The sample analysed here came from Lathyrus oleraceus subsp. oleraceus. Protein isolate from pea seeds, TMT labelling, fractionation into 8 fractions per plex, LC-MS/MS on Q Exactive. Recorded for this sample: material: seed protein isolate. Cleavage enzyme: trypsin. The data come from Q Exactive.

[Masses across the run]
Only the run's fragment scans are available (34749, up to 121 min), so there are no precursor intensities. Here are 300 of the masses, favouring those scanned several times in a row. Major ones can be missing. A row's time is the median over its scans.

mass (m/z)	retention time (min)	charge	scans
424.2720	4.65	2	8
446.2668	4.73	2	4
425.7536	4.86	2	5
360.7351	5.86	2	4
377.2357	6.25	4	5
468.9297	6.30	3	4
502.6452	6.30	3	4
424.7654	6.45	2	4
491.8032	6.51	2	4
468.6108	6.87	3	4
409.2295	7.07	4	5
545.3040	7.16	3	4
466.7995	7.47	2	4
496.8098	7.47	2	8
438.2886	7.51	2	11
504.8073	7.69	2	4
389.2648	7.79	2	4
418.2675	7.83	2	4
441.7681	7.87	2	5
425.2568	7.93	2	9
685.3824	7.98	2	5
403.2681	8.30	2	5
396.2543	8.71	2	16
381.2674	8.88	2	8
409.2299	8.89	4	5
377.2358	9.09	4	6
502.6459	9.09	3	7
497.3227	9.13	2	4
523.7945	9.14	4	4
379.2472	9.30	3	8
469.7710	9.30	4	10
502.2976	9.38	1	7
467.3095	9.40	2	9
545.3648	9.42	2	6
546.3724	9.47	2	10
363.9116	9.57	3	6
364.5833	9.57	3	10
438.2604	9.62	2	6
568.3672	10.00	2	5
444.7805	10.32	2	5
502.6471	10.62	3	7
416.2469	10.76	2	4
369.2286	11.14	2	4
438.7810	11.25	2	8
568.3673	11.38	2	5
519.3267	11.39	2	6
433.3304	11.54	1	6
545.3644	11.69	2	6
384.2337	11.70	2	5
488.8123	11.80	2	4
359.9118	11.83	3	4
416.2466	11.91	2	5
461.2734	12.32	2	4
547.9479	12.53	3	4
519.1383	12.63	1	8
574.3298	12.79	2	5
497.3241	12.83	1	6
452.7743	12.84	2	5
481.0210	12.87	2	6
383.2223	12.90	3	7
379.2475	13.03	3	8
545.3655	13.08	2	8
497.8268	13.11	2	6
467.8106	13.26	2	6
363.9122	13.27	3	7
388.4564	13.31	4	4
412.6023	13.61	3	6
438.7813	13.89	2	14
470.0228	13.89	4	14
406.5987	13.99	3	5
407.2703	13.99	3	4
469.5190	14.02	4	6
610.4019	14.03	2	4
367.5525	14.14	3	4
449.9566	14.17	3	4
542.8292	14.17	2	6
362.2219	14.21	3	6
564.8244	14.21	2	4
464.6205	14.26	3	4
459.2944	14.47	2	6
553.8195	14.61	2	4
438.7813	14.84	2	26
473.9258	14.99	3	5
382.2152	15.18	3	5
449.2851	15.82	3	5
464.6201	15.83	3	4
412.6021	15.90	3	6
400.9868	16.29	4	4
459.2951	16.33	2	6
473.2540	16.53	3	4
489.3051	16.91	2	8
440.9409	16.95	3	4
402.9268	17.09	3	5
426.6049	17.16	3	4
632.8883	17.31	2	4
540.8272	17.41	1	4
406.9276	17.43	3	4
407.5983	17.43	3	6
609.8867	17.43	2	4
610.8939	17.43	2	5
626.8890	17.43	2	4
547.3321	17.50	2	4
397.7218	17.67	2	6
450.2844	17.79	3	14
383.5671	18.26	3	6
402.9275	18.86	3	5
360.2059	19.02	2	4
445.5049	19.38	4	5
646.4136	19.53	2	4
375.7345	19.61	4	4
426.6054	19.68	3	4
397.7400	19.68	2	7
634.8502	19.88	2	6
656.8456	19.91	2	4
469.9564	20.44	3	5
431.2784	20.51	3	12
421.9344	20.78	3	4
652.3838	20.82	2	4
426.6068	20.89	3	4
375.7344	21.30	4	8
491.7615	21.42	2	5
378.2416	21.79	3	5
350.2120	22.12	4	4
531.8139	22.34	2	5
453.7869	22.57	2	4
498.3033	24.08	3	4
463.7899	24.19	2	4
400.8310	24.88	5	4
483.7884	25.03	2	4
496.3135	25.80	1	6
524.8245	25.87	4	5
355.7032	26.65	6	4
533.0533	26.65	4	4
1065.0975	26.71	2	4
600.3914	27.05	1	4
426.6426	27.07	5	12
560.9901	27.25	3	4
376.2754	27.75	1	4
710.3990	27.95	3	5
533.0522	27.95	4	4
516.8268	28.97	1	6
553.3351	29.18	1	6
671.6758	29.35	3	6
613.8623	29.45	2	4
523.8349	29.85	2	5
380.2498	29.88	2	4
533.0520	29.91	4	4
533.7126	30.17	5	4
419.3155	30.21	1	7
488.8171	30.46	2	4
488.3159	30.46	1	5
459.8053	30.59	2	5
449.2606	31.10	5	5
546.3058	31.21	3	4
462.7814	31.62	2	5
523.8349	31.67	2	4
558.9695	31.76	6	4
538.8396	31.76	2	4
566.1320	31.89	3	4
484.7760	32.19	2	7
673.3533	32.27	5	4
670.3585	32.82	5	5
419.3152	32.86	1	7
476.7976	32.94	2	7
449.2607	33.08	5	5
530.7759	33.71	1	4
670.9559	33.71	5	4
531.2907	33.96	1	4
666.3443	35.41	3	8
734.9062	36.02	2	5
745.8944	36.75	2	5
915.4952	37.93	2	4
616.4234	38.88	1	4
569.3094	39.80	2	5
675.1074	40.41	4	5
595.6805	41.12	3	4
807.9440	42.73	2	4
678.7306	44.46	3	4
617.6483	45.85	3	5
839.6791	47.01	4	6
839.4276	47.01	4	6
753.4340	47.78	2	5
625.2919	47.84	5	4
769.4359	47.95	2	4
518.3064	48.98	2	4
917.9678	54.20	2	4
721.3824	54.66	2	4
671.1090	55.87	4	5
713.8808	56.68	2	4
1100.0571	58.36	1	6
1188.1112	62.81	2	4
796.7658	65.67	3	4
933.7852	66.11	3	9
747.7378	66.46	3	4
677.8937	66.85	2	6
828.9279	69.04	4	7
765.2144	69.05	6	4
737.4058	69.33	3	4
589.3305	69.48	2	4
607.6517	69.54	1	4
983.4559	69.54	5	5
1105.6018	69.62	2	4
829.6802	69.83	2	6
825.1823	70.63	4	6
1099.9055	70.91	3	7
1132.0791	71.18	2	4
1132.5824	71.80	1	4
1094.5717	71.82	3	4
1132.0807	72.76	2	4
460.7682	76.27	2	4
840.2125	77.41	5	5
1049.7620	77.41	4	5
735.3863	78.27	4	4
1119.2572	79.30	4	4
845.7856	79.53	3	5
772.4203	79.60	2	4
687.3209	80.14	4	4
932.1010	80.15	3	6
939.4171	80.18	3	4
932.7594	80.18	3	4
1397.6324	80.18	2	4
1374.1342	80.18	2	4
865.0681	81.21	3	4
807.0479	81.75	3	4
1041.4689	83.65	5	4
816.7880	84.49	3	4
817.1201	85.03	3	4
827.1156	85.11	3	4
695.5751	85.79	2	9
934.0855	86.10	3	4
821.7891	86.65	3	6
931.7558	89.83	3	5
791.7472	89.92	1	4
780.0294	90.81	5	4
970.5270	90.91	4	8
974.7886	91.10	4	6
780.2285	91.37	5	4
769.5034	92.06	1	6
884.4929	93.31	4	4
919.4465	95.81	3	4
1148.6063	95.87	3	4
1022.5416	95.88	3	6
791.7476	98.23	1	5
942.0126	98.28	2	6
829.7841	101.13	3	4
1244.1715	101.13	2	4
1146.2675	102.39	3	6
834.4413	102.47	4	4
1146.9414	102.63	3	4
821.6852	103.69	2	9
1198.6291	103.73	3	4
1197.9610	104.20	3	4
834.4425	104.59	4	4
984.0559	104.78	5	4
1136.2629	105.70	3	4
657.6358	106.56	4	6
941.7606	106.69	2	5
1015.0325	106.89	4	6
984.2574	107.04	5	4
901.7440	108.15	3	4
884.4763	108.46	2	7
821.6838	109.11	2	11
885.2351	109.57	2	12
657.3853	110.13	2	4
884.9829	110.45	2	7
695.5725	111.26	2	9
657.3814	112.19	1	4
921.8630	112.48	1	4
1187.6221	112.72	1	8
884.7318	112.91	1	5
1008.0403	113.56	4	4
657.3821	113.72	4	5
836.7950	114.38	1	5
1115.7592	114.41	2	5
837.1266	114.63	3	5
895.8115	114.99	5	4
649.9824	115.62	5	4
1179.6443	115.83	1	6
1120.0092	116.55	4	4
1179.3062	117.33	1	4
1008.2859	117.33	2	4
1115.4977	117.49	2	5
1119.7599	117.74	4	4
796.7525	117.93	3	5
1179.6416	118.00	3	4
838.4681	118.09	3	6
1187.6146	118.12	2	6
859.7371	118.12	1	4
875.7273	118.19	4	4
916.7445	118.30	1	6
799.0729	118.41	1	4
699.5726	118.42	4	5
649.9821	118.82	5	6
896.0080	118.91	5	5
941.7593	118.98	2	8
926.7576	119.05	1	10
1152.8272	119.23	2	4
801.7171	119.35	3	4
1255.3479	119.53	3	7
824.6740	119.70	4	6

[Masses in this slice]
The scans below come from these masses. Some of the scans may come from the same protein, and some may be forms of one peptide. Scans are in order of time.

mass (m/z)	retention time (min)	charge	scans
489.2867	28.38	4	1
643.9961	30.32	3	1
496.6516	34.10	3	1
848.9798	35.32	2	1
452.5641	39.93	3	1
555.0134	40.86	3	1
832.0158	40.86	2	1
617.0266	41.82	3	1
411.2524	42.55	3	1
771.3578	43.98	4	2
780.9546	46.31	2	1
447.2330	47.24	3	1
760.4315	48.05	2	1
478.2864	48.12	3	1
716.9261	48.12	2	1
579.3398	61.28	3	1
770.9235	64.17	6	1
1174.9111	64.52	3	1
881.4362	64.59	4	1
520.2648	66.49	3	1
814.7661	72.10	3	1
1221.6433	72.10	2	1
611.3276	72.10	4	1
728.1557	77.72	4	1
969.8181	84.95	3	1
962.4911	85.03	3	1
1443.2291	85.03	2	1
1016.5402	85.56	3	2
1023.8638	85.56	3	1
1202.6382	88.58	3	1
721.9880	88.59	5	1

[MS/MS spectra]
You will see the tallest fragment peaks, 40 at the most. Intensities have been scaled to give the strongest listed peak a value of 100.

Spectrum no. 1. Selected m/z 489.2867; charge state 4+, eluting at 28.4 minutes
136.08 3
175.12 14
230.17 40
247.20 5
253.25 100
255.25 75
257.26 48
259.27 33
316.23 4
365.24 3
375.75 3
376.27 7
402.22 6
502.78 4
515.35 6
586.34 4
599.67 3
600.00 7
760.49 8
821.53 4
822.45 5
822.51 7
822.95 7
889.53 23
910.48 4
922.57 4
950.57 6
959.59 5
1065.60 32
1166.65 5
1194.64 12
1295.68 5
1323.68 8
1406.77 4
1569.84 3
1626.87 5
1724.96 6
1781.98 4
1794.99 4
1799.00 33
Best hit: [+229.1629]-YK[+229.1629]AEDEEVK[+229.1629]R 99%
Protein: Heat shock protein hsp70 (hsp70, Q40980)
Ion assignments:
| m/z | ion |
|---|---|
| 136.08 | Y immonium |
| 175.12 | y1 |
| 230.17 | intact tag |
| 316.23 | y3^2+ |
| 365.24 | a1 |
| 375.75 | b2^2+ |
| 402.22 | y8^3+ |
| 502.78 | y6^2+ |
| 515.35 | y2-NH3 |
| 760.49 | y4 |
| 821.53 | b3 |
| 889.53 | y5 |
| 922.57 | a4 |
| 950.57 | b4 |
| 1065.60 | b5 |
| 1166.65 | a6 |
| 1194.64 | b6 |
| 1295.68 | a7 |
| 1323.68 | b7 |

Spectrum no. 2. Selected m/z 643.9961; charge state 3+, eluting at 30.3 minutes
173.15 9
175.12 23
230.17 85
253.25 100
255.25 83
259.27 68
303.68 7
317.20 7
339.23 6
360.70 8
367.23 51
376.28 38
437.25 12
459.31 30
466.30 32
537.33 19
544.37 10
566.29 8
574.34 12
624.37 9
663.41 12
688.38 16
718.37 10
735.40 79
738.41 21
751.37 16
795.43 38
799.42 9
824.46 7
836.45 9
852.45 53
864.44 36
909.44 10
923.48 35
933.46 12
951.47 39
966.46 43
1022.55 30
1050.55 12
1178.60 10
Best hit: [+229.1629]-RFSDESVQNDM[+15.9949]K[+229.1629] 99%
Protein: Heat shock protein hsp70 (hsp70, Q40980)
Ion assignments:
| m/z | ion |
|---|---|
| 230.17 | intact tag |
| 376.28 | y1 |
| 459.31 | y2-CH4SO |
| 574.34 | y3-CH4SO |
| 688.38 | y4-CH4SO |
| 718.37 | b4-NH3 |
| 735.40 | b4 |
| 836.45 | a5 |
| 864.44 | b5 |
| 923.48 | a6 |
| 933.46 | b6-H2O |
| 951.47 | b6 |
| 1022.55 | a7 |
| 1050.55 | b7 |
| 1178.60 | b8 |

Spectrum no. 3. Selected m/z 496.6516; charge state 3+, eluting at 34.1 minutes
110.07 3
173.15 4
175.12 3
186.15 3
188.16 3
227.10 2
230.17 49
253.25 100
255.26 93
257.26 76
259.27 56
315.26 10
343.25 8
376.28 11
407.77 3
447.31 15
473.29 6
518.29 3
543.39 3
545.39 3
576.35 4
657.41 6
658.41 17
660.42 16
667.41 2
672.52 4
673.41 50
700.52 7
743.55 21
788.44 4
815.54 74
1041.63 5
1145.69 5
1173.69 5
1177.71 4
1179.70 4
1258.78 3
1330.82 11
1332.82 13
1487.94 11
Best hit: [+229.1629]-IK[+229.1629]DPEAK[+229.1629] 99%
Protein: Calreticulin (KIW84_064128, A0A9D4WAS3)
Ion assignments:
| m/z | ion |
|---|---|
| 230.17 | intact tag |
| 315.26 | a1 |
| 343.25 | b1 |
| 376.28 | y1 |
| 447.31 | y2 |
| 576.35 | y3 |
| 672.52 | a2 |
| 673.41 | y4 |
| 700.52 | b2 |
| 788.44 | y5 |
| 815.54 | b3 |
| 1041.63 | b5 |
| 1145.69 | y6 |
| 1487.94 | precursor |

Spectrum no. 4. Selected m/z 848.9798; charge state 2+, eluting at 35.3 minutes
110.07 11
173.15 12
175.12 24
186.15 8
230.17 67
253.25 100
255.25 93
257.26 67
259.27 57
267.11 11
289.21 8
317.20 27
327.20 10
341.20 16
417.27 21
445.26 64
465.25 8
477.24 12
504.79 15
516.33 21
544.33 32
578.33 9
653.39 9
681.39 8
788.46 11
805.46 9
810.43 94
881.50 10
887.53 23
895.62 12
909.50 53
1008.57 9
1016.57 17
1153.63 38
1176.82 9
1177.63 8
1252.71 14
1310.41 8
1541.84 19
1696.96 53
Best hit: [+229.1629]-SQVHEVVLVGGSTR 99%
Protein: Heat shock protein hsp70 (hsp70, Q40980)
Ion assignments:
| m/z | ion |
|---|---|
| 110.07 | H immonium |
| 175.12 | y1 |
| 230.17 | intact tag |
| 267.11 | int. HE |
| 289.21 | a1 |
| 317.20 | b1 |
| 327.20 | int. LVGG |
| 417.27 | a2 |
| 445.26 | b2 |
| 465.25 | int. VHEV |
| 477.24 | y5 |
| 504.79 | b7^2+ |
| 516.33 | a3 |
| 544.33 | b3 |
| 653.39 | a4 |
| 681.39 | b4 |
| 788.46 | y8 |
| 810.43 | b5 |
| 881.50 | a6 |
| 887.53 | y9 |
| 909.50 | b6 |
| 1008.57 | b7 |
| 1016.57 | y10 |
| 1153.63 | y11 |
| 1252.71 | y12 |
| 1696.96 | precursor |

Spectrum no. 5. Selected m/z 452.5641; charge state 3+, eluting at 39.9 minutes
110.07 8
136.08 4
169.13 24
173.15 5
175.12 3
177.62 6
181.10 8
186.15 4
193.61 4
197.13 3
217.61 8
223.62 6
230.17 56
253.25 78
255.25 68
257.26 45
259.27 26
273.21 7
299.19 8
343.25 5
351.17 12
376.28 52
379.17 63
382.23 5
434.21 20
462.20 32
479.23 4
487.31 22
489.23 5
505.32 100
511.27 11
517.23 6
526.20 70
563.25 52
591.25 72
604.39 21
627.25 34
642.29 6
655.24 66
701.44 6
Best hit: [+229.1629]-C[+45.9877]M[+15.9949]EPVEK[+229.1629] 90%
Protein: Heat shock protein hsp70 (hsp70, Q40980)
Ion assignments:
| m/z | ion |
|---|---|
| 169.13 | int. PV-CO |
| 197.13 | int. PV |
| 230.17 | intact tag |
| 351.17 | a1 |
| 376.28 | y1 |
| 379.17 | b1 |
| 462.20 | b2-CH4SO |
| 487.31 | y2-H2O |
| 505.32 | y2 |
| 526.20 | b2 |
| 591.25 | b3-CH4SO |
| 604.39 | y3 |
| 627.25 | a3 |
| 655.24 | b3 |
| 701.44 | y4 |

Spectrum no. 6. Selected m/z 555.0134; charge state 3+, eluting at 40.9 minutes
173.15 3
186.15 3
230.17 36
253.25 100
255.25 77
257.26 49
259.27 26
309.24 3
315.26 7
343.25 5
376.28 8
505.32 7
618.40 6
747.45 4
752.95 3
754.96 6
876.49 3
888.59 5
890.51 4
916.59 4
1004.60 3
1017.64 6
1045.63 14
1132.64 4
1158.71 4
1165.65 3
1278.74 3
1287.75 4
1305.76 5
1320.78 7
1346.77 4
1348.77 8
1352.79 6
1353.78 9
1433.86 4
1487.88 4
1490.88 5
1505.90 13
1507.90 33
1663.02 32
Best hit: [+229.1629]-LSK[+229.1629]EEIEK[+229.1629] 90%
Protein: Heat shock protein hsp70 (hsp70, Q40980)
Ion assignments:
| m/z | ion |
|---|---|
| 230.17 | intact tag |
| 315.26 | a1 |
| 343.25 | b1 |
| 376.28 | y1 |
| 505.32 | y2 |
| 618.40 | y3 |
| 747.45 | y4 |
| 876.49 | y5 |
| 888.59 | a4 |
| 916.59 | b4 |
| 1017.64 | a5 |
| 1045.63 | b5 |
| 1158.71 | b6 |
| 1287.75 | b7 |
| 1320.78 | y7 |
| 1663.02 | precursor |

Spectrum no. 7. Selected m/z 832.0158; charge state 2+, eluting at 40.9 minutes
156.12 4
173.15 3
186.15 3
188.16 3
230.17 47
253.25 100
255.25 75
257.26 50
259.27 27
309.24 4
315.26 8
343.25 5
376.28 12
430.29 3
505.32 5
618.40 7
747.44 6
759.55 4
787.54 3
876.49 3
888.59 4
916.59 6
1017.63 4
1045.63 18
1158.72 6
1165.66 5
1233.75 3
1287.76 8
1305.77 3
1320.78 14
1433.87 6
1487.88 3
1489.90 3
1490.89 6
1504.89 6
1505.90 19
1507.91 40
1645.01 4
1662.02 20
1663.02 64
The same neutral mass as scan 6, at another charge and at about the same time. Shared peaks include that scan's b6, b7, y1, y2, y3, y4, y5 and y7.
Best hit: [+229.1629]-LSK[+229.1629]EEIEK[+229.1629] 99%
Protein: Heat shock protein hsp70 (hsp70, Q40980)
Ion assignments:
| m/z | ion |
|---|---|
| 230.17 | intact tag |
| 315.26 | a1 |
| 343.25 | b1 |
| 376.28 | y1 |
| 430.29 | b2 |
| 505.32 | y2 |
| 618.40 | y3 |
| 747.44 | y4 |
| 759.55 | a3 |
| 787.54 | b3 |
| 876.49 | y5 |
| 888.59 | a4 |
| 916.59 | b4 |
| 1017.63 | a5 |
| 1045.63 | b5 |
| 1158.72 | b6 |
| 1233.75 | y6 |
| 1287.76 | b7 |
| 1320.78 | y7 |
| 1663.02 | precursor |

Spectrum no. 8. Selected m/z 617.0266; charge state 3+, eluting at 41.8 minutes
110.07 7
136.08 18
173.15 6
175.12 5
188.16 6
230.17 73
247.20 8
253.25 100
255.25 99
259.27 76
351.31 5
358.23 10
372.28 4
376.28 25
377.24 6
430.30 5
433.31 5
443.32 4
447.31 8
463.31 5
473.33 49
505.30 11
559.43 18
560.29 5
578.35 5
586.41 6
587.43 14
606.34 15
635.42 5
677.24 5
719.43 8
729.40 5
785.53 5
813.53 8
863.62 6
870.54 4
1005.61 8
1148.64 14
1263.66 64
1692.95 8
Best hit: [+229.1629]-K[+229.1629]PEGYDDIPK[+229.1629] 99%
Protein: Calreticulin (KIW84_064128, A0A9D4WAS3)
Ion assignments:
| m/z | ion |
|---|---|
| 136.08 | Y immonium |
| 230.17 | intact tag |
| 376.28 | y1 |
| 473.33 | y2 |
| 559.43 | a1 |
| 586.41 | y3 |
| 587.43 | b1 |
| 677.24 | int. PEGYDD |
| 785.53 | a3 |
| 870.54 | b4 |
| 1148.64 | b6 |
| 1263.66 | b7 |

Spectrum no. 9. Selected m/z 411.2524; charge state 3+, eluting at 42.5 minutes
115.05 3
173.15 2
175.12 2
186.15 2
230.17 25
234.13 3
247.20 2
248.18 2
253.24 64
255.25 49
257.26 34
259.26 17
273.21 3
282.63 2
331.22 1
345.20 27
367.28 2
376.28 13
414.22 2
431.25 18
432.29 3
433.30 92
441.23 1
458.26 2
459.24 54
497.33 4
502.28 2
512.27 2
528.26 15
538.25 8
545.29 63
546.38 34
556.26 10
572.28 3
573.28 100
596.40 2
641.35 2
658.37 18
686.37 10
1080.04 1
Best hit: [+229.1629]-DNNLLGK[+229.1629] 98%
Protein: Heat shock protein hsp70 (hsp70, Q40980)
Ion assignments:
| m/z | ion |
|---|---|
| 230.17 | intact tag |
| 345.20 | b1 |
| 376.28 | y1 |
| 431.25 | a2 |
| 433.30 | y2 |
| 441.23 | b2-H2O |
| 459.24 | b2 |
| 545.29 | a3 |
| 546.38 | y3 |
| 556.26 | b3-NH3 |
| 573.28 | b3 |
| 658.37 | a4 |
| 686.37 | b4 |

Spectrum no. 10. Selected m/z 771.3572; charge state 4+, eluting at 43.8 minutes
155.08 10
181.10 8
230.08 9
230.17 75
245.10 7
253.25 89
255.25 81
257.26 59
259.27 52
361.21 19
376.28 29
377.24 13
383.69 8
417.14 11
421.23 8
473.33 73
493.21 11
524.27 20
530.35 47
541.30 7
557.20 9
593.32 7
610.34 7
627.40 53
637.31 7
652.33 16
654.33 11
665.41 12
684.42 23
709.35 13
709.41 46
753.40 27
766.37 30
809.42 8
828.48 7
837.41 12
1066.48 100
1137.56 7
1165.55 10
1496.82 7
Best hit: [+229.1629]-MYQGGAGGDVPM[+15.9949]GDGM[+15.9949]PGGGSNGSGPGPK[+229.1629] 95%
Protein: Heat shock protein hsp70 (hsp70, Q40980)
Ion assignments:
| m/z | ion |
|---|---|
| 155.08 | int. PG |
| 230.08 | int. GGD |
| 230.17 | intact tag |
| 245.10 | int. PM[+15.9949] |
| 361.21 | b1 |
| 376.28 | y1 |
| 417.14 | int. PM[+15.9949]GD |
| 473.33 | y2 |
| 524.27 | b2 |
| 530.35 | y3 |
| 627.40 | y4 |
| 652.33 | b3 |
| 684.42 | y5 |
| 709.35 | b4 |
| 766.37 | b5 |
| 809.42 | a6 |
| 828.48 | y7 |
| 837.41 | b6 |
| 1066.48 | b9 |
| 1137.56 | a10 |
| 1165.55 | b10 |

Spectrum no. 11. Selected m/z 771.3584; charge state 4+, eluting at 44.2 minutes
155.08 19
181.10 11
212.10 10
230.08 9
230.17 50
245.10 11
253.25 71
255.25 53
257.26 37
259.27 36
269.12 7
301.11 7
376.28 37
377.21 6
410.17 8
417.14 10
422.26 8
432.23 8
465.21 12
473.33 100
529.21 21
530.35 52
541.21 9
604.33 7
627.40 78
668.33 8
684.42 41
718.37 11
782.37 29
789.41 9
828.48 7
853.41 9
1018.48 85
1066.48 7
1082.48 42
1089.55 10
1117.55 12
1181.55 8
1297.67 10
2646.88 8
Best hit: [+229.1629]-M[+15.9949]YQGGAGGDVPM[+15.9949]GDGMPGGGSNGSGPGPK[+229.1629] 50% / [+229.1629]-M[+15.9949]YQGGAGGDVPMGDGM[+15.9949]PGGGSNGSGPGPK[+229.1629] 40%
The site of the modification is ambiguous.
Protein: Heat shock protein hsp70 (hsp70, Q40980)
Ion assignments (best match):
| m/z | ion |
|---|---|
| 155.08 | int. PG |
| 212.10 | int. PGG |
| 230.08 | int. GGD |
| 230.17 | intact tag |
| 245.10 | int. PM[+15.9949] |
| 269.12 | int. PGGG |
| 301.11 | int. AGGD |
| 376.28 | y1 |
| 377.21 | b1 |
| 417.14 | int. PM[+15.9949]GD |
| 473.33 | y2 |
| 530.35 | y3 |
| 604.33 | b3-CH4SO |
| 627.40 | y4 |
| 668.33 | b3 |
| 684.42 | y5 |
| 718.37 | b5-CH4SO |
| 782.37 | b5 |
| 789.41 | b6-CH4SO |
| 828.48 | y7 |
| 853.41 | b6 |
| 1018.48 | b9-CH4SO |
| 1082.48 | b9 |
| 1117.55 | b10-CH4SO |
| 1181.55 | b10 |
| 1297.67 | y13 |

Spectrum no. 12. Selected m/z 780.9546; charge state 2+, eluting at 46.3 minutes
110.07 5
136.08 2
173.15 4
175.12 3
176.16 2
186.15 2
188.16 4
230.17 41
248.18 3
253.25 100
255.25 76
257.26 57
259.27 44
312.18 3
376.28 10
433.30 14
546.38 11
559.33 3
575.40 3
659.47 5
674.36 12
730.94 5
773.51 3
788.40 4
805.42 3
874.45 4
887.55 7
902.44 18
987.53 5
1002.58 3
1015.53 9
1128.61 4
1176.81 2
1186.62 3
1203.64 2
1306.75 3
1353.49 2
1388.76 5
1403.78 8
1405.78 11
Relative to scan 9, this peptide measures about 329.16 Da heavier. The peaks in common include that scan's y1, y2 and y3. Shifted by that mass: scan 9's b1 to 674.36 (b3 here), b2 to 788.40 (b4 here), b3 to 902.44 (b5 here), b4 to 1015.53 (b6 here).
Best hit: [+229.1629]-TK[+100.0160]DNNLLGK[+229.1629] 90%
Protein: Heat shock protein hsp70 (hsp70, Q40980)
Ion assignments:
| m/z | ion |
|---|---|
| 230.17 | intact tag |
| 376.28 | y1 |
| 433.30 | y2 |
| 546.38 | y3 |
| 559.33 | b2 |
| 659.47 | y4 |
| 674.36 | b3 |
| 773.51 | y5 |
| 788.40 | b4 |
| 874.45 | a5 |
| 887.55 | y6 |
| 902.44 | b5 |
| 987.53 | a6 |
| 1002.58 | y7 |
| 1015.53 | b6 |
| 1128.61 | b7 |

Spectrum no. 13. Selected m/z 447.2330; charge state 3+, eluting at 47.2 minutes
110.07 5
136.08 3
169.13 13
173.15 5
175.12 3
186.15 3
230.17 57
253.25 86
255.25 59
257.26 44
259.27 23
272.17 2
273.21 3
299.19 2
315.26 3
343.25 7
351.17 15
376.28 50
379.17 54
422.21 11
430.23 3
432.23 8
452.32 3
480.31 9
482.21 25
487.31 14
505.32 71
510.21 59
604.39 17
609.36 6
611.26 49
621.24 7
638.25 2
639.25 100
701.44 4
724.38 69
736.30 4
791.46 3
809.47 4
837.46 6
Against scan 5, this peptide measures about 15.99 Da lighter. Shared peaks include scan 5's b1, y1, y2, y3 and y4. Shifted by that mass: that scan's b2 to 510.21, b3 to 639.25.
Best hit: [+229.1629]-C[+45.9877]MEPVEK[+229.1629] 90%
Protein: Heat shock protein hsp70 (hsp70, Q40980)
Ion assignments:
| m/z | ion |
|---|---|
| 230.17 | intact tag |
| 351.17 | a1 |
| 376.28 | y1 |
| 379.17 | b1 |
| 482.21 | a2 |
| 487.31 | y2-H2O |
| 505.32 | y2 |
| 510.21 | b2 |
| 604.39 | y3 |
| 611.26 | a3 |
| 621.24 | b3-H2O |
| 639.25 | b3 |
| 701.44 | y4 |
| 736.30 | b4 |

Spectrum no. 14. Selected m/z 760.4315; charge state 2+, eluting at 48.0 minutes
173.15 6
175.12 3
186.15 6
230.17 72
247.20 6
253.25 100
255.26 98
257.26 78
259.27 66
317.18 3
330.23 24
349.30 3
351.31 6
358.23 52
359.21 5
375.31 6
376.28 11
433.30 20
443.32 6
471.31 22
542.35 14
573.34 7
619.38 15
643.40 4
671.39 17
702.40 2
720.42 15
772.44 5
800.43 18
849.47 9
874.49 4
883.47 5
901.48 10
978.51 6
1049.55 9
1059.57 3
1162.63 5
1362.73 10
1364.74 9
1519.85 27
Best hit: [+229.1629]-QLAEETWGK[+229.1629] 99%
Protein: Calreticulin (KIW84_064128, A0A9D4WAS3)
Ion assignments:
| m/z | ion |
|---|---|
| 230.17 | intact tag |
| 330.23 | a1 |
| 358.23 | b1 |
| 376.28 | y1 |
| 433.30 | y2 |
| 443.32 | a2 |
| 471.31 | b2 |
| 542.35 | b3 |
| 619.38 | y3 |
| 643.40 | a4 |
| 671.39 | b4 |
| 720.42 | y4 |
| 772.44 | a5 |
| 800.43 | b5 |
| 849.47 | y5 |
| 883.47 | b6-H2O |
| 901.48 | b6 |
| 978.51 | y6 |
| 1049.55 | y7 |
| 1162.63 | y8 |
| 1519.85 | precursor |

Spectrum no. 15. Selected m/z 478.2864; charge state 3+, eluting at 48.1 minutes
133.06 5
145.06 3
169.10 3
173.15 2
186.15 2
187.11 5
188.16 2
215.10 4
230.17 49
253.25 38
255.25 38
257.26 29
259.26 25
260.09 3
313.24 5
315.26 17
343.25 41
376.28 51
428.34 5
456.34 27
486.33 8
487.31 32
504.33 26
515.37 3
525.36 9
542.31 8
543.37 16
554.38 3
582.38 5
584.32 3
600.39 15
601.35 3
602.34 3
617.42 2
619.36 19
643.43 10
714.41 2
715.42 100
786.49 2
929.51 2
Best hit: [+229.1629]-LLSGDVDQK[+229.1629] 99%
Protein: Calreticulin (KIW84_064128, A0A9D4WAS3)
Ion assignments:
| m/z | ion |
|---|---|
| 145.06 | int. SG |
| 187.11 | int. DV-CO |
| 215.10 | int. DV |
| 230.17 | intact tag |
| 260.09 | int. SGD |
| 315.26 | a1 |
| 343.25 | b1 |
| 376.28 | y1 |
| 428.34 | a2 |
| 456.34 | b2 |
| 486.33 | y2-H2O |
| 487.31 | y2-NH3 |
| 504.33 | y2 |
| 515.37 | a3 |
| 525.36 | b3-H2O |
| 543.37 | b3 |
| 582.38 | b4-H2O |
| 600.39 | b4 |
| 601.35 | y3-H2O |
| 602.34 | y3-NH3 |
| 619.36 | y3 |
| 715.42 | b5 |
| 929.51 | b7 |

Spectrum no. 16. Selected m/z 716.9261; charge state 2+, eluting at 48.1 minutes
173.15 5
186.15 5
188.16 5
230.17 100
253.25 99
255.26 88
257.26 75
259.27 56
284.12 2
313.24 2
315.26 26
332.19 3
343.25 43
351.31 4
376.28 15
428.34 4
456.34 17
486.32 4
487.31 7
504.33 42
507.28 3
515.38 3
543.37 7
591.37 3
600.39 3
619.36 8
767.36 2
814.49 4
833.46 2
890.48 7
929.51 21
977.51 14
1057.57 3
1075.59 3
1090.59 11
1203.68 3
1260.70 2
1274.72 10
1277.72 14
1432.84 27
The same neutral mass as scan 15, at another charge and at about the same time. Recurring here: scan 15's b1, b2, b3, b4, b7, y1, y2 and y3.
Best hit: [+229.1629]-LLSGDVDQK[+229.1629] 99%
Protein: Calreticulin (KIW84_064128, A0A9D4WAS3)
Ion assignments:
| m/z | ion |
|---|---|
| 230.17 | intact tag |
| 315.26 | a1 |
| 343.25 | b1 |
| 376.28 | y1 |
| 428.34 | a2 |
| 456.34 | b2 |
| 486.32 | y2-H2O |
| 487.31 | y2-NH3 |
| 504.33 | y2 |
| 515.38 | a3 |
| 543.37 | b3 |
| 600.39 | b4 |
| 619.36 | y3 |
| 814.49 | b6 |
| 833.46 | y5 |
| 890.48 | y6 |
| 929.51 | b7 |
| 977.51 | y7 |
| 1057.57 | b8 |
| 1090.59 | y8 |
| 1432.84 | precursor |

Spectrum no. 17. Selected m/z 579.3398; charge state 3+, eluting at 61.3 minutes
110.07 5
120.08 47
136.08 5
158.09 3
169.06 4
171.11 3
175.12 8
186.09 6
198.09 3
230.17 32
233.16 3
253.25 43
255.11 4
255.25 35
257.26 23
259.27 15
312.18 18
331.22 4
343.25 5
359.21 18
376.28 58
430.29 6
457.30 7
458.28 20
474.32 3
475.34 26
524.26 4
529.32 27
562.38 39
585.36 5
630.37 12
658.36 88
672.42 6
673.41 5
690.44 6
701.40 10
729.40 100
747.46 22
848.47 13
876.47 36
Best hit: [+229.1629]-EVAEAFLGQSVK[+229.1629] 99%
Protein: Heat shock protein hsp70 (hsp70, Q40980)
Ion assignments:
| m/z | ion |
|---|---|
| 120.08 | F immonium |
| 158.09 | int. GQ-CO |
| 171.11 | int. VA |
| 186.09 | int. GQ |
| 230.17 | intact tag |
| 331.22 | a1 |
| 359.21 | b1 |
| 376.28 | y1 |
| 430.29 | a2 |
| 458.28 | b2 |
| 475.34 | y2 |
| 529.32 | b3 |
| 562.38 | y3 |
| 630.37 | a4 |
| 658.36 | b4 |
| 672.42 | y4-H2O |
| 673.41 | y4-NH3 |
| 690.44 | y4 |
| 701.40 | a5 |
| 729.40 | b5 |
| 747.46 | y5 |
| 848.47 | a6 |
| 876.47 | b6 |

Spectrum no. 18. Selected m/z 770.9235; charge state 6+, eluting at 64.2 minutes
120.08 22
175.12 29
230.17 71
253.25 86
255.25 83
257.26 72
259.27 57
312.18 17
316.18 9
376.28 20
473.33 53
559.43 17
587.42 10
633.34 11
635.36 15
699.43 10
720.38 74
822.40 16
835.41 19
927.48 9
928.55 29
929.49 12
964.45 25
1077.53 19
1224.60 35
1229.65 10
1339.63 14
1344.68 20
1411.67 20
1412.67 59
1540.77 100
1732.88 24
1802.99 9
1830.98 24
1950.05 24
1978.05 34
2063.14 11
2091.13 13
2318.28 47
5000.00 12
Compared with scan 8, the neutral mass is about 2771.44 Da heavier. Shared peaks include scan 8's b1, y1 and y2.
Best hit: [+229.1629]-K[+229.1629]PEDWDDK[+229.1629]EFIPDPEDK[+229.1629]K[+229.1629]PEGYDDIPK[+229.1629] 90%
Protein: Calreticulin (KIW84_064128, A0A9D4WAS3)
Ion assignments:
| m/z | ion |
|---|---|
| 120.08 | F immonium |
| 230.17 | intact tag |
| 376.28 | y1 |
| 473.33 | y2 |
| 559.43 | a1 |
| 587.42 | b1 |
| 928.55 | b4 |
| 1229.65 | b6 |
| 1344.68 | b7 |
| 1802.99 | a9 |
| 1830.98 | b9 |
| 1950.05 | a10 |
| 1978.05 | b10 |
| 2063.14 | a11 |
| 2091.13 | b11 |
| 2318.28 | y14 |

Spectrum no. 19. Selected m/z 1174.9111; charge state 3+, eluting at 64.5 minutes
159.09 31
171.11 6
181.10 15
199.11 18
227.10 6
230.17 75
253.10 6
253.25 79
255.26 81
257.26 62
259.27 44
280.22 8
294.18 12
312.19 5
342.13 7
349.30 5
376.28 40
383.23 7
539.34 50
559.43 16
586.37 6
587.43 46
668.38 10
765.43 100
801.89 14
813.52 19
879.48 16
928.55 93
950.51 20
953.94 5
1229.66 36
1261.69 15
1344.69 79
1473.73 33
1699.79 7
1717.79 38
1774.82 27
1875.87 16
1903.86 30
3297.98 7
Best hit: [+229.1629]-K[+229.1629]PEDWDDEEDGEWTAPTIANPEYK[+229.1629] 99%
Protein: Calreticulin (KIW84_064128, A0A9D4WAS3)
Ion assignments:
| m/z | ion |
|---|---|
| 159.09 | W immonium |
| 171.11 | int. PT-CO |
| 181.10 | int. PT-H2O |
| 199.11 | int. PT |
| 227.10 | int. PE |
| 230.17 | intact tag |
| 294.18 | int. PTI-H2O |
| 312.19 | int. PTI |
| 342.13 | int. PED |
| 376.28 | y1 |
| 383.23 | int. APTI |
| 539.34 | y2 |
| 559.43 | a1 |
| 587.43 | b1 |
| 668.38 | y3 |
| 765.43 | y4 |
| 801.89 | b9^2+ |
| 813.52 | b3 |
| 879.48 | y5 |
| 928.55 | b4 |
| 950.51 | y6 |
| 1229.66 | b6 |
| 1261.69 | y9 |
| 1344.69 | b7 |
| 1473.73 | b8 |
| 1699.79 | b10-H2O |
| 1717.79 | b10 |
| 1774.82 | b11 |
| 1875.87 | a12 |
| 1903.86 | b12 |

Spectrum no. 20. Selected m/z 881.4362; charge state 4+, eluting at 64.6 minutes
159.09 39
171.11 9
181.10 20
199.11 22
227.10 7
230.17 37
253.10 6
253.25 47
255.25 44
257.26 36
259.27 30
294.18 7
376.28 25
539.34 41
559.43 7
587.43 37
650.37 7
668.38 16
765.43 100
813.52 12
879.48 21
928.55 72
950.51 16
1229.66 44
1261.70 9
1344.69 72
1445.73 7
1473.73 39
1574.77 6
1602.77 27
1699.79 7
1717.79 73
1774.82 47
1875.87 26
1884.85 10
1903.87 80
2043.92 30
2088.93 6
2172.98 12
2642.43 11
The same neutral mass as scan 19, in a different charge state and at about the same time. Shared peaks include scan 19's b12, y1, y2, y3, y4, y5, y6 and y9.
Best hit: [+229.1629]-K[+229.1629]PEDWDDEEDGEWTAPTIANPEYK[+229.1629] 99%
Protein: Calreticulin (KIW84_064128, A0A9D4WAS3)
Ion assignments:
| m/z | ion |
|---|---|
| 159.09 | W immonium |
| 171.11 | int. PT-CO |
| 181.10 | int. PT-H2O |
| 199.11 | int. PT |
| 227.10 | int. PE |
| 230.17 | intact tag |
| 376.28 | y1 |
| 539.34 | y2 |
| 559.43 | a1 |
| 587.43 | b1 |
| 650.37 | y3-H2O |
| 668.38 | y3 |
| 765.43 | y4 |
| 813.52 | b3 |
| 879.48 | y5 |
| 928.55 | b4 |
| 950.51 | y6 |
| 1229.66 | b6 |
| 1261.70 | y9 |
| 1344.69 | b7 |
| 1445.73 | a8 |
| 1473.73 | b8 |
| 1574.77 | a9 |
| 1602.77 | b9 |
| 1699.79 | b10-H2O |
| 1717.79 | b10 |
| 1774.82 | b11 |
| 1875.87 | a12 |
| 1903.87 | b12 |
| 2172.98 | b14-H2O |

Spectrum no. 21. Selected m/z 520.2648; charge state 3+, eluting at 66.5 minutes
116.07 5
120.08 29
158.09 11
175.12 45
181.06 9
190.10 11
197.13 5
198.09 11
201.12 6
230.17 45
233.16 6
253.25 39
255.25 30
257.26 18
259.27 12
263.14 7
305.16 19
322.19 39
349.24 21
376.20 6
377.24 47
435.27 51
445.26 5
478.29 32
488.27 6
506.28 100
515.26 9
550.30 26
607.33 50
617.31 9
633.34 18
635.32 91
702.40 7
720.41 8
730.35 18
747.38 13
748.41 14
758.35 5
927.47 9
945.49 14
Best hit: [+229.1629]-FEELNM[+15.9949]DLFR 99%
Protein: Heat shock protein hsp70 (hsp70, Q40980)
Ion assignments:
| m/z | ion |
|---|---|
| 120.08 | F immonium |
| 158.09 | y1-NH3 |
| 175.12 | y1 |
| 230.17 | intact tag |
| 305.16 | y2-NH3 |
| 322.19 | y2 |
| 349.24 | a1 |
| 377.24 | b1 |
| 435.27 | y3 |
| 478.29 | a2 |
| 488.27 | b2-H2O |
| 506.28 | b2 |
| 550.30 | y4 |
| 607.33 | a3 |
| 617.31 | b3-H2O |
| 633.34 | y5-CH4SO |
| 635.32 | b3 |
| 720.41 | a4 |
| 747.38 | y6-CH4SO |
| 748.41 | b4 |
| 945.49 | b6-CH4SO |

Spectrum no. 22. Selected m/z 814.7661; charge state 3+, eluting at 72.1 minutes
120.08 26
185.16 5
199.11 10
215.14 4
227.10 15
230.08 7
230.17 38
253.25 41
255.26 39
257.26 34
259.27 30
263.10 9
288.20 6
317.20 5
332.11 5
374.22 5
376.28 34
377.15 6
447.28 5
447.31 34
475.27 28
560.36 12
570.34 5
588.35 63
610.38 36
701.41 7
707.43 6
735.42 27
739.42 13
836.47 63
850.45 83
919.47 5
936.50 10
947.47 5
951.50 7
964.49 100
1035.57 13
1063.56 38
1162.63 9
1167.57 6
Best hit: [+229.1629]-SGTLFDNVVITDDPEYAK[+229.1629] 99%
Protein: Calreticulin (KIW84_064128, A0A9D4WAS3)
Ion assignments:
| m/z | ion |
|---|---|
| 120.08 | F immonium |
| 199.11 | int. PE-CO |
| 215.14 | int. TL |
| 227.10 | int. PE |
| 230.08 | int. DN |
| 230.17 | intact tag |
| 263.10 | int. FD |
| 317.20 | b1 |
| 332.11 | int. TDD |
| 374.22 | b2 |
| 376.28 | y1 |
| 377.15 | int. FDN |
| 447.28 | a3 |
| 447.31 | y2 |
| 475.27 | b3 |
| 560.36 | a4 |
| 570.34 | b4-H2O |
| 588.35 | b4 |
| 610.38 | y3 |
| 707.43 | a5 |
| 735.42 | b5 |
| 739.42 | y4 |
| 836.47 | y5 |
| 850.45 | b6 |
| 936.50 | a7 |
| 947.47 | b7-NH3 |
| 951.50 | y6 |
| 964.49 | b7 |
| 1035.57 | a8 |
| 1063.56 | b8 |
| 1162.63 | b9 |
| 1167.57 | y8 |

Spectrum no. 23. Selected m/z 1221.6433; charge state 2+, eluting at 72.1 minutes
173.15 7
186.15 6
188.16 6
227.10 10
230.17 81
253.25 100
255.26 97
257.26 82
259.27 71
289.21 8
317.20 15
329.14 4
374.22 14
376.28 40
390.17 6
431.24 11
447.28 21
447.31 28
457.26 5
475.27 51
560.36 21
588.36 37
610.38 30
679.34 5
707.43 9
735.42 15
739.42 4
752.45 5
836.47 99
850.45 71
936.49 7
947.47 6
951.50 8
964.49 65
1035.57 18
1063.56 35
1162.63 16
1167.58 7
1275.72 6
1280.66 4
Same neutral mass as scan 22, at another charge and at about the same time. The peaks in common include that scan's b9, y1, y2, y3, y4, y5, y6 and y8.
Best hit: [+229.1629]-SGTLFDNVVITDDPEYAK[+229.1629] 99%
Protein: Calreticulin (KIW84_064128, A0A9D4WAS3)
Ion assignments:
| m/z | ion |
|---|---|
| 227.10 | int. PE |
| 230.17 | intact tag |
| 289.21 | a1 |
| 317.20 | b1 |
| 329.14 | int. DNV |
| 374.22 | b2 |
| 376.28 | y1 |
| 390.17 | int. PEY |
| 447.28 | a3 |
| 447.31 | y2 |
| 457.26 | b3-H2O |
| 475.27 | b3 |
| 560.36 | a4 |
| 588.36 | b4 |
| 610.38 | y3 |
| 707.43 | a5 |
| 735.42 | b5 |
| 739.42 | y4 |
| 836.47 | y5 |
| 850.45 | b6 |
| 936.49 | a7 |
| 947.47 | b7-NH3 |
| 951.50 | y6 |
| 964.49 | b7 |
| 1035.57 | a8 |
| 1063.56 | b8 |
| 1162.63 | b9 |
| 1167.58 | y8 |
| 1275.72 | b10 |
| 1280.66 | y9 |

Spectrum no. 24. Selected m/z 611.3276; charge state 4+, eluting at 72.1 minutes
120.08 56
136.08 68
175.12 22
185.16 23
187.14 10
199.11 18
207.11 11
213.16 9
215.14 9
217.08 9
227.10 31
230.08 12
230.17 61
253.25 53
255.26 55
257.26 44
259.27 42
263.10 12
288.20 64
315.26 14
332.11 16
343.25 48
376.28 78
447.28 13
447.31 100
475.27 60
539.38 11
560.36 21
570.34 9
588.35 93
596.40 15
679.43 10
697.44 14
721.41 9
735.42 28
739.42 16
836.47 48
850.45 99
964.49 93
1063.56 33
The same neutral mass as scan 22, at another charge and at about the same time. Recurring here: scan 22's b5, b6, b7, b8, y1, y2, y4 and y5.
Best hit: [+229.1629]-SGTLFDNVVITDDPEYAK[+229.1629] 99%
Protein: Calreticulin (KIW84_064128, A0A9D4WAS3)
Ion assignments:
| m/z | ion |
|---|---|
| 120.08 | F immonium |
| 136.08 | Y immonium |
| 185.16 | int. VI-CO |
| 187.14 | int. TL-CO |
| 199.11 | int. PE-CO |
| 213.16 | int. VI |
| 215.14 | int. TL |
| 217.08 | int. TD |
| 227.10 | int. PE |
| 230.08 | int. DN |
| 230.17 | intact tag |
| 263.10 | int. FD |
| 332.11 | int. TDD |
| 376.28 | y1 |
| 447.28 | a3 |
| 447.31 | y2 |
| 475.27 | b3 |
| 560.36 | a4 |
| 570.34 | b4-H2O |
| 588.35 | b4 |
| 721.41 | y4-H2O |
| 735.42 | b5 |
| 739.42 | y4 |
| 836.47 | y5 |
| 850.45 | b6 |
| 964.49 | b7 |
| 1063.56 | b8 |

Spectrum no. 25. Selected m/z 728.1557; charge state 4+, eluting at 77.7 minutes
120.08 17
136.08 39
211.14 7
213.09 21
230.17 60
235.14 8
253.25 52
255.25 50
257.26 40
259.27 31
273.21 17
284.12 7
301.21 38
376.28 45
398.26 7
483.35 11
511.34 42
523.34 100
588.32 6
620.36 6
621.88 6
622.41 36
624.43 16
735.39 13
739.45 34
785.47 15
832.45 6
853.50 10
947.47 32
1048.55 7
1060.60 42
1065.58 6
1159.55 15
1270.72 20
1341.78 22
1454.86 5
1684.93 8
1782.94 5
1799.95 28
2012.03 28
Best hit: [+229.1629]-APLIDNPDFK[+229.1629]DDPDLYVFK[+229.1629] 99%
Protein: Calreticulin (KIW84_064128, A0A9D4WAS3)
Ion assignments:
| m/z | ion |
|---|---|
| 120.08 | F immonium |
| 136.08 | Y immonium |
| 211.14 | int. PL |
| 213.09 | int. PD |
| 230.17 | intact tag |
| 273.21 | a1 |
| 301.21 | b1 |
| 376.28 | y1 |
| 398.26 | b2 |
| 483.35 | a3 |
| 511.34 | b3 |
| 523.34 | y2 |
| 588.32 | int. K[+229.1629]DD |
| 620.36 | int. DFK[+229.1629] |
| 622.41 | y3 |
| 624.43 | b4 |
| 735.39 | int. DFK[+229.1629]D |
| 739.45 | b5 |
| 785.47 | y4 |
| 853.50 | b6 |
| 947.47 | int. PDFK[+229.1629]DD |
| 1048.55 | b8-NH3 |
| 1065.58 | b8 |
| 1684.93 | b11 |
| 1782.94 | b12-NH3 |
| 1799.95 | b12 |
| 2012.03 | b14 |

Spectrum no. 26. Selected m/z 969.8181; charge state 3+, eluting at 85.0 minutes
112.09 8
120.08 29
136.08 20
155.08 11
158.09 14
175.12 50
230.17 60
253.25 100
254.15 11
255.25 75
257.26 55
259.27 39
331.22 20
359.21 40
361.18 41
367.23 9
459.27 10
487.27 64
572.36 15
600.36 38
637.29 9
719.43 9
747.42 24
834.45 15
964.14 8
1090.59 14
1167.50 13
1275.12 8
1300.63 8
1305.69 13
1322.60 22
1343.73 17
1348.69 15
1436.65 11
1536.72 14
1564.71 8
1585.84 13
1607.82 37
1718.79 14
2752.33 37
Best hit: [+229.1629]-EQIFSTYSDNQPGVLIQVFEGER and a sodium ion in place of a proton (+21.982 Da), position not fixed by the fragments 90%
Protein: Heat shock protein hsp70 (hsp70, Q40980)
Ion assignments:
| m/z | ion |
|---|---|
| 112.09 | R-NH3 immonium |
| 120.08 | F immonium |
| 136.08 | Y immonium |
| 155.08 | int. PG |
| 158.09 | y1-NH3 |
| 175.12 | y1 |
| 230.17 | intact tag |
| 254.15 | int. PGV |
| 331.22 | a1 |
| 359.21 | b1 |
| 361.18 | y3 |
| 367.23 | int. PGVL |
| 459.27 | a2 |
| 487.27 | b2 |
| 572.36 | a3 |
| 600.36 | b3 |
| 637.29 | y5 |
| 719.43 | a4 |
| 747.42 | b4 |
| 834.45 | b5 |
| 964.14 | precursor-NH3^3+ |
| 1090.59 | y9 |
| 1275.12 | y22^2+ |
| 1322.60 | b9 |
| 1343.73 | y12 |
| 1436.65 | b10 |
| 1536.72 | a11 |
| 1564.71 | b11 |
| 1585.84 | y14 |
| 1718.79 | b13 |

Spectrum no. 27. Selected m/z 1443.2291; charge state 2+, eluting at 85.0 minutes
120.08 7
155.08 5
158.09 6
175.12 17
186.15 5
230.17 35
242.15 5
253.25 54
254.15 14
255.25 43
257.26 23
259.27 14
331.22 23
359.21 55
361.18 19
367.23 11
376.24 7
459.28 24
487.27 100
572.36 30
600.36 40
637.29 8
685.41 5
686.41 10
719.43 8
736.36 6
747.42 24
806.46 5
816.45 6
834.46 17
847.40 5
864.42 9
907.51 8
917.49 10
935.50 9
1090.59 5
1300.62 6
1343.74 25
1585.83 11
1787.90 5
Compared with scan 26, this peptide measures about 21.99 Da lighter. Recurring here: scan 26's b4, b5, y1, y3, y5, y9, y12 and y14. Shifted by that mass: scan 26's b9 to 1300.62.
Best hit: [+229.1629]-EQIFSTYSDNQPGVLIQVFEGER 99%
Protein: Heat shock protein hsp70 (hsp70, Q40980)
Ion assignments:
| m/z | ion |
|---|---|
| 120.08 | F immonium |
| 155.08 | int. PG |
| 158.09 | y1-NH3 |
| 175.12 | y1 |
| 230.17 | intact tag |
| 242.15 | int. QI |
| 254.15 | int. PGV |
| 331.22 | a1 |
| 359.21 | b1 |
| 361.18 | y3 |
| 367.23 | int. PGVL |
| 459.28 | a2 |
| 487.27 | b2 |
| 572.36 | a3 |
| 600.36 | b3 |
| 637.29 | y5 |
| 719.43 | a4 |
| 736.36 | y6 |
| 747.42 | b4 |
| 806.46 | a5 |
| 816.45 | b5-H2O |
| 834.46 | b5 |
| 847.40 | y7-NH3 |
| 864.42 | y7 |
| 907.51 | a6 |
| 917.49 | b6-H2O |
| 935.50 | b6 |
| 1090.59 | y9 |
| 1300.62 | b9 |
| 1343.74 | y12 |
| 1585.83 | y14 |
| 1787.90 | y16 |

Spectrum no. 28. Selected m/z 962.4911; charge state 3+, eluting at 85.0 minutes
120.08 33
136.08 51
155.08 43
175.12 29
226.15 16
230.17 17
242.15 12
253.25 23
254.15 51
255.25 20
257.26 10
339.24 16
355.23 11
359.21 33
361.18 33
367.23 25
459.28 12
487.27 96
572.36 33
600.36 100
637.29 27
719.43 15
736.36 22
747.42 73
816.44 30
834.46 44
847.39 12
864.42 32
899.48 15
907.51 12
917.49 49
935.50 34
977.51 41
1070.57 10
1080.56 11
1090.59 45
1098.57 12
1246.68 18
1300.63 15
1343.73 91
Same neutral mass as scan 27, in a different charge state and at about the same time. Shared peaks include that scan's b9, y1, y3, y5, y6, y7, y9 and y12.
Best hit: [+229.1629]-EQIFSTYSDNQPGVLIQVFEGER 99%
Protein: Heat shock protein hsp70 (hsp70, Q40980)
Ion assignments:
| m/z | ion |
|---|---|
| 120.08 | F immonium |
| 136.08 | Y immonium |
| 155.08 | int. PG |
| 175.12 | y1 |
| 230.17 | intact tag |
| 242.15 | int. QI |
| 254.15 | int. PGV |
| 355.23 | int. LIQ |
| 359.21 | b1 |
| 361.18 | y3 |
| 367.23 | int. PGVL |
| 459.28 | a2 |
| 487.27 | b2 |
| 572.36 | a3 |
| 600.36 | b3 |
| 637.29 | y5 |
| 719.43 | a4 |
| 736.36 | y6 |
| 747.42 | b4 |
| 816.44 | b5-H2O |
| 834.46 | b5 |
| 847.39 | y7-NH3 |
| 864.42 | y7 |
| 907.51 | a6 |
| 917.49 | b6-H2O |
| 935.50 | b6 |
| 977.51 | y8 |
| 1070.57 | a7 |
| 1080.56 | b7-H2O |
| 1090.59 | y9 |
| 1098.57 | b7 |
| 1246.68 | y11 |
| 1300.63 | b9 |
| 1343.73 | y12 |

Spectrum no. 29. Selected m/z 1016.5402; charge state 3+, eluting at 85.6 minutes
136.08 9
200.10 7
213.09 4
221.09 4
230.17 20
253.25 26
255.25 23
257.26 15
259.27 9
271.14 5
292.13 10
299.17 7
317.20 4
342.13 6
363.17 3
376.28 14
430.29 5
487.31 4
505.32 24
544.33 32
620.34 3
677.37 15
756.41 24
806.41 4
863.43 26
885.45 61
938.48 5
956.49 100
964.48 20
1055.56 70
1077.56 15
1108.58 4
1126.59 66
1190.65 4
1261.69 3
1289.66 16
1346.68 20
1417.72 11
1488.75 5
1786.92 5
Best hit: [+229.1629]-SINPDEAVAYGAAVQAAILTGEGDEK[+229.1629] 99%
Protein: Heat shock protein hsp70 (hsp70, Q40980)
Ion assignments:
| m/z | ion |
|---|---|
| 136.08 | Y immonium |
| 200.10 | int. QA |
| 213.09 | int. PD |
| 221.09 | int. YG |
| 230.17 | intact tag |
| 271.14 | int. QAA |
| 292.13 | int. AYG |
| 299.17 | int. AVQ |
| 317.20 | b1 |
| 342.13 | int. PDE |
| 363.17 | int. AYGA |
| 376.28 | y1 |
| 430.29 | b2 |
| 487.31 | y2-H2O |
| 505.32 | y2 |
| 544.33 | b3 |
| 620.34 | y3 |
| 677.37 | y4 |
| 756.41 | b5 |
| 806.41 | y5 |
| 863.43 | y6 |
| 885.45 | b6 |
| 938.48 | b7-H2O |
| 956.49 | b7 |
| 964.48 | y7 |
| 1055.56 | b8 |
| 1077.56 | y8 |
| 1108.58 | b9-H2O |
| 1126.59 | b9 |
| 1190.65 | y9 |
| 1261.69 | y10 |
| 1289.66 | b10 |
| 1346.68 | b11 |
| 1417.72 | b12 |
| 1488.75 | b13 |
| 1786.92 | b16 |

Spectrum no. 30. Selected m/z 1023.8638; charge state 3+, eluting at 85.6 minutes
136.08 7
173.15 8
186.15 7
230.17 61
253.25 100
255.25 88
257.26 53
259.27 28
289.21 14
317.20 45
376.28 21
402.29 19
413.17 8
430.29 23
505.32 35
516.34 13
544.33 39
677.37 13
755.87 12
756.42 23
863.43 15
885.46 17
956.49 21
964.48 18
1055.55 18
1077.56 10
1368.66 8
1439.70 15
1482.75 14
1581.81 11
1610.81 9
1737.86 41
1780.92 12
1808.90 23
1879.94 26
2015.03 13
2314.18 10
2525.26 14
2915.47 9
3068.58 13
Best hit: no reliable match

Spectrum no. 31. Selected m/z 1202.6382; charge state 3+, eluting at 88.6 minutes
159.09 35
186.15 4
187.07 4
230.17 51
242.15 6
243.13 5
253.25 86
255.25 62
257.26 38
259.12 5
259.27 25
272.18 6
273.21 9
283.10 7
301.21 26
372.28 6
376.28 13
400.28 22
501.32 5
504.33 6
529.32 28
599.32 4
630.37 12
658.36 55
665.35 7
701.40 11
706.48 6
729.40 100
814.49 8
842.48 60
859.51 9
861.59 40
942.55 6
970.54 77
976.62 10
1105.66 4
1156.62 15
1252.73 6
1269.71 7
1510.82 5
Best hit: [+229.1629]-AVEEAIQWLEGNQLGEVEEFEDK[+229.1629]QK[+229.1629] 99%
Protein: Heat shock protein hsp70 (hsp70, Q40980)
Ion assignments:
| m/z | ion |
|---|---|
| 159.09 | W immonium |
| 187.07 | int. EG |
| 230.17 | intact tag |
| 242.15 | int. IQ |
| 243.13 | int. LE |
| 273.21 | a1 |
| 301.21 | b1 |
| 372.28 | a2 |
| 376.28 | y1 |
| 400.28 | b2 |
| 501.32 | a3 |
| 504.33 | y2 |
| 529.32 | b3 |
| 630.37 | a4 |
| 658.36 | b4 |
| 701.40 | a5 |
| 729.40 | b5 |
| 814.49 | a6 |
| 842.48 | b6 |
| 861.59 | y3 |
| 942.55 | a7 |
| 970.54 | b7 |
| 976.62 | y4 |
| 1105.66 | y5 |
| 1156.62 | b8 |
| 1252.73 | y6 |
| 1269.71 | b9 |
| 1510.82 | y8 |

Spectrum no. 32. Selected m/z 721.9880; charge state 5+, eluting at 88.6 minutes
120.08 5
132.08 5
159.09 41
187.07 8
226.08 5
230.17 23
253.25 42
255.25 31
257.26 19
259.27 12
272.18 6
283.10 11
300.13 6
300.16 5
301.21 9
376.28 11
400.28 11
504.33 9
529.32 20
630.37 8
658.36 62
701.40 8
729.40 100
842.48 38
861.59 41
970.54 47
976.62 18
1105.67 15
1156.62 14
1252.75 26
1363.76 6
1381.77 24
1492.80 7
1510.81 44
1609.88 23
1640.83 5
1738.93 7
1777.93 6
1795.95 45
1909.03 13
The same neutral mass as scan 31, in a different charge state and at about the same time. Recurring here: scan 31's b7, b8, y1, y2, y3, y4, y5 and y8.
Best hit: [+229.1629]-AVEEAIQWLEGNQLGEVEEFEDK[+229.1629]QK[+229.1629] 99%
Protein: Heat shock protein hsp70 (hsp70, Q40980)
Ion assignments:
| m/z | ion |
|---|---|
| 120.08 | F immonium |
| 159.09 | W immonium |
| 187.07 | int. EG |
| 230.17 | intact tag |
| 300.13 | int. GNQ |
| 301.21 | b1 |
| 376.28 | y1 |
| 400.28 | b2 |
| 504.33 | y2 |
| 529.32 | b3 |
| 630.37 | a4 |
| 658.36 | b4 |
| 701.40 | a5 |
| 729.40 | b5 |
| 842.48 | b6 |
| 861.59 | y3 |
| 970.54 | b7 |
| 976.62 | y4 |
| 1105.67 | y5 |
| 1156.62 | b8 |
| 1363.76 | y7-H2O |
| 1381.77 | y7 |
| 1492.80 | y8-H2O |
| 1510.81 | y8 |
| 1609.88 | y9 |
| 1738.93 | y10 |
| 1777.93 | y11-H2O |
| 1795.95 | y11 |
| 1909.03 | y12 |

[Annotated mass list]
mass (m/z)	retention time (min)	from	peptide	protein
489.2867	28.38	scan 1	[+229.1629]-YK[+229.1629]AEDEEVK[+229.1629]R	hsp70
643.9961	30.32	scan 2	[+229.1629]-RFSDESVQNDM[+15.9949]K[+229.1629]	hsp70
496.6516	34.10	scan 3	[+229.1629]-IK[+229.1629]DPEAK[+229.1629]	Calreticulin (A0A9D4WAS3)
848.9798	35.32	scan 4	[+229.1629]-SQVHEVVLVGGSTR	hsp70
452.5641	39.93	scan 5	[+229.1629]-C[+45.9877]M[+15.9949]EPVEK[+229.1629]	hsp70
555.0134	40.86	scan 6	[+229.1629]-LSK[+229.1629]EEIEK[+229.1629]	hsp70
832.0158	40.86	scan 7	[+229.1629]-LSK[+229.1629]EEIEK[+229.1629]	hsp70
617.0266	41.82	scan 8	[+229.1629]-K[+229.1629]PEGYDDIPK[+229.1629]	Calreticulin (A0A9D4WAS3)
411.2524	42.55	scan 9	[+229.1629]-DNNLLGK[+229.1629]	hsp70
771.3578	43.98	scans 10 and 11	[+229.1629]-MYQGGAGGDVPM[+15.9949]GDGM[+15.9949]PGGGSNGSGPGPK[+229.1629]	hsp70
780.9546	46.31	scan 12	[+229.1629]-TK[+100.0160]DNNLLGK[+229.1629]	hsp70
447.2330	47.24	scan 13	[+229.1629]-C[+45.9877]MEPVEK[+229.1629]	hsp70
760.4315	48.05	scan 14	[+229.1629]-QLAEETWGK[+229.1629]	Calreticulin (A0A9D4WAS3)
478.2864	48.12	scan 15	[+229.1629]-LLSGDVDQK[+229.1629]	Calreticulin (A0A9D4WAS3)
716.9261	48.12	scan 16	[+229.1629]-LLSGDVDQK[+229.1629]	Calreticulin (A0A9D4WAS3)
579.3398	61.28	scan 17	[+229.1629]-EVAEAFLGQSVK[+229.1629]	hsp70
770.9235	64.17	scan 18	[+229.1629]-K[+229.1629]PEDWDDK[+229.1629]EFIPDPEDK[+229.1629]K[+229.1629]PEGYDDIPK[+229.1629]	Calreticulin (A0A9D4WAS3)
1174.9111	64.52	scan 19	[+229.1629]-K[+229.1629]PEDWDDEEDGEWTAPTIANPEYK[+229.1629]	Calreticulin (A0A9D4WAS3)
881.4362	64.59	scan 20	[+229.1629]-K[+229.1629]PEDWDDEEDGEWTAPTIANPEYK[+229.1629]	Calreticulin (A0A9D4WAS3)
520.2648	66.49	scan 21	[+229.1629]-FEELNM[+15.9949]DLFR	hsp70
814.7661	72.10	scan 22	[+229.1629]-SGTLFDNVVITDDPEYAK[+229.1629]	Calreticulin (A0A9D4WAS3)
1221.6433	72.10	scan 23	[+229.1629]-SGTLFDNVVITDDPEYAK[+229.1629]	Calreticulin (A0A9D4WAS3)
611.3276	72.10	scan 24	[+229.1629]-SGTLFDNVVITDDPEYAK[+229.1629]	Calreticulin (A0A9D4WAS3)
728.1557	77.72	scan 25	[+229.1629]-APLIDNPDFK[+229.1629]DDPDLYVFK[+229.1629]	Calreticulin (A0A9D4WAS3)
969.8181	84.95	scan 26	[+229.1629]-EQIFSTYSDNQPGVLIQVFEGER with a sodium ion in place of a proton (+21.982 Da); the site is not settled	hsp70
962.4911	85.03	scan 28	[+229.1629]-EQIFSTYSDNQPGVLIQVFEGER	hsp70
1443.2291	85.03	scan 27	[+229.1629]-EQIFSTYSDNQPGVLIQVFEGER	hsp70
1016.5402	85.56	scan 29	[+229.1629]-SINPDEAVAYGAAVQAAILTGEGDEK[+229.1629]	hsp70
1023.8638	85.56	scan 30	unassigned	-
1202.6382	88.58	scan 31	[+229.1629]-AVEEAIQWLEGNQLGEVEEFEDK[+229.1629]QK[+229.1629]	hsp70
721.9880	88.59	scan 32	[+229.1629]-AVEEAIQWLEGNQLGEVEEFEDK[+229.1629]QK[+229.1629]	hsp70

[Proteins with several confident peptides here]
- Scans 1, 2, 4, 5, 6, 7, 9, 10, 11, 12, 13, 17, 21, 26, 27, 28, 29, 31 and 32: 13 peptides of Heat shock protein hsp70 (hsp70, Q40980). These scans cover residues 79-90, 132-143, 307-316, 318-324, 334-347, 367-392, 430-452, 455-463, 515-522, 530-539, 578-602 and 615-643 of its 648 residues.
- Scans 3, 8, 14, 15, 16, 18, 19, 20, 22, 23, 24 and 25: 8 peptides of Calreticulin (KIW84_064128, A0A9D4WAS3). These scans cover residues 117-125, 213-246, 255-278, 297-315 and 328-354 of its 419 residues.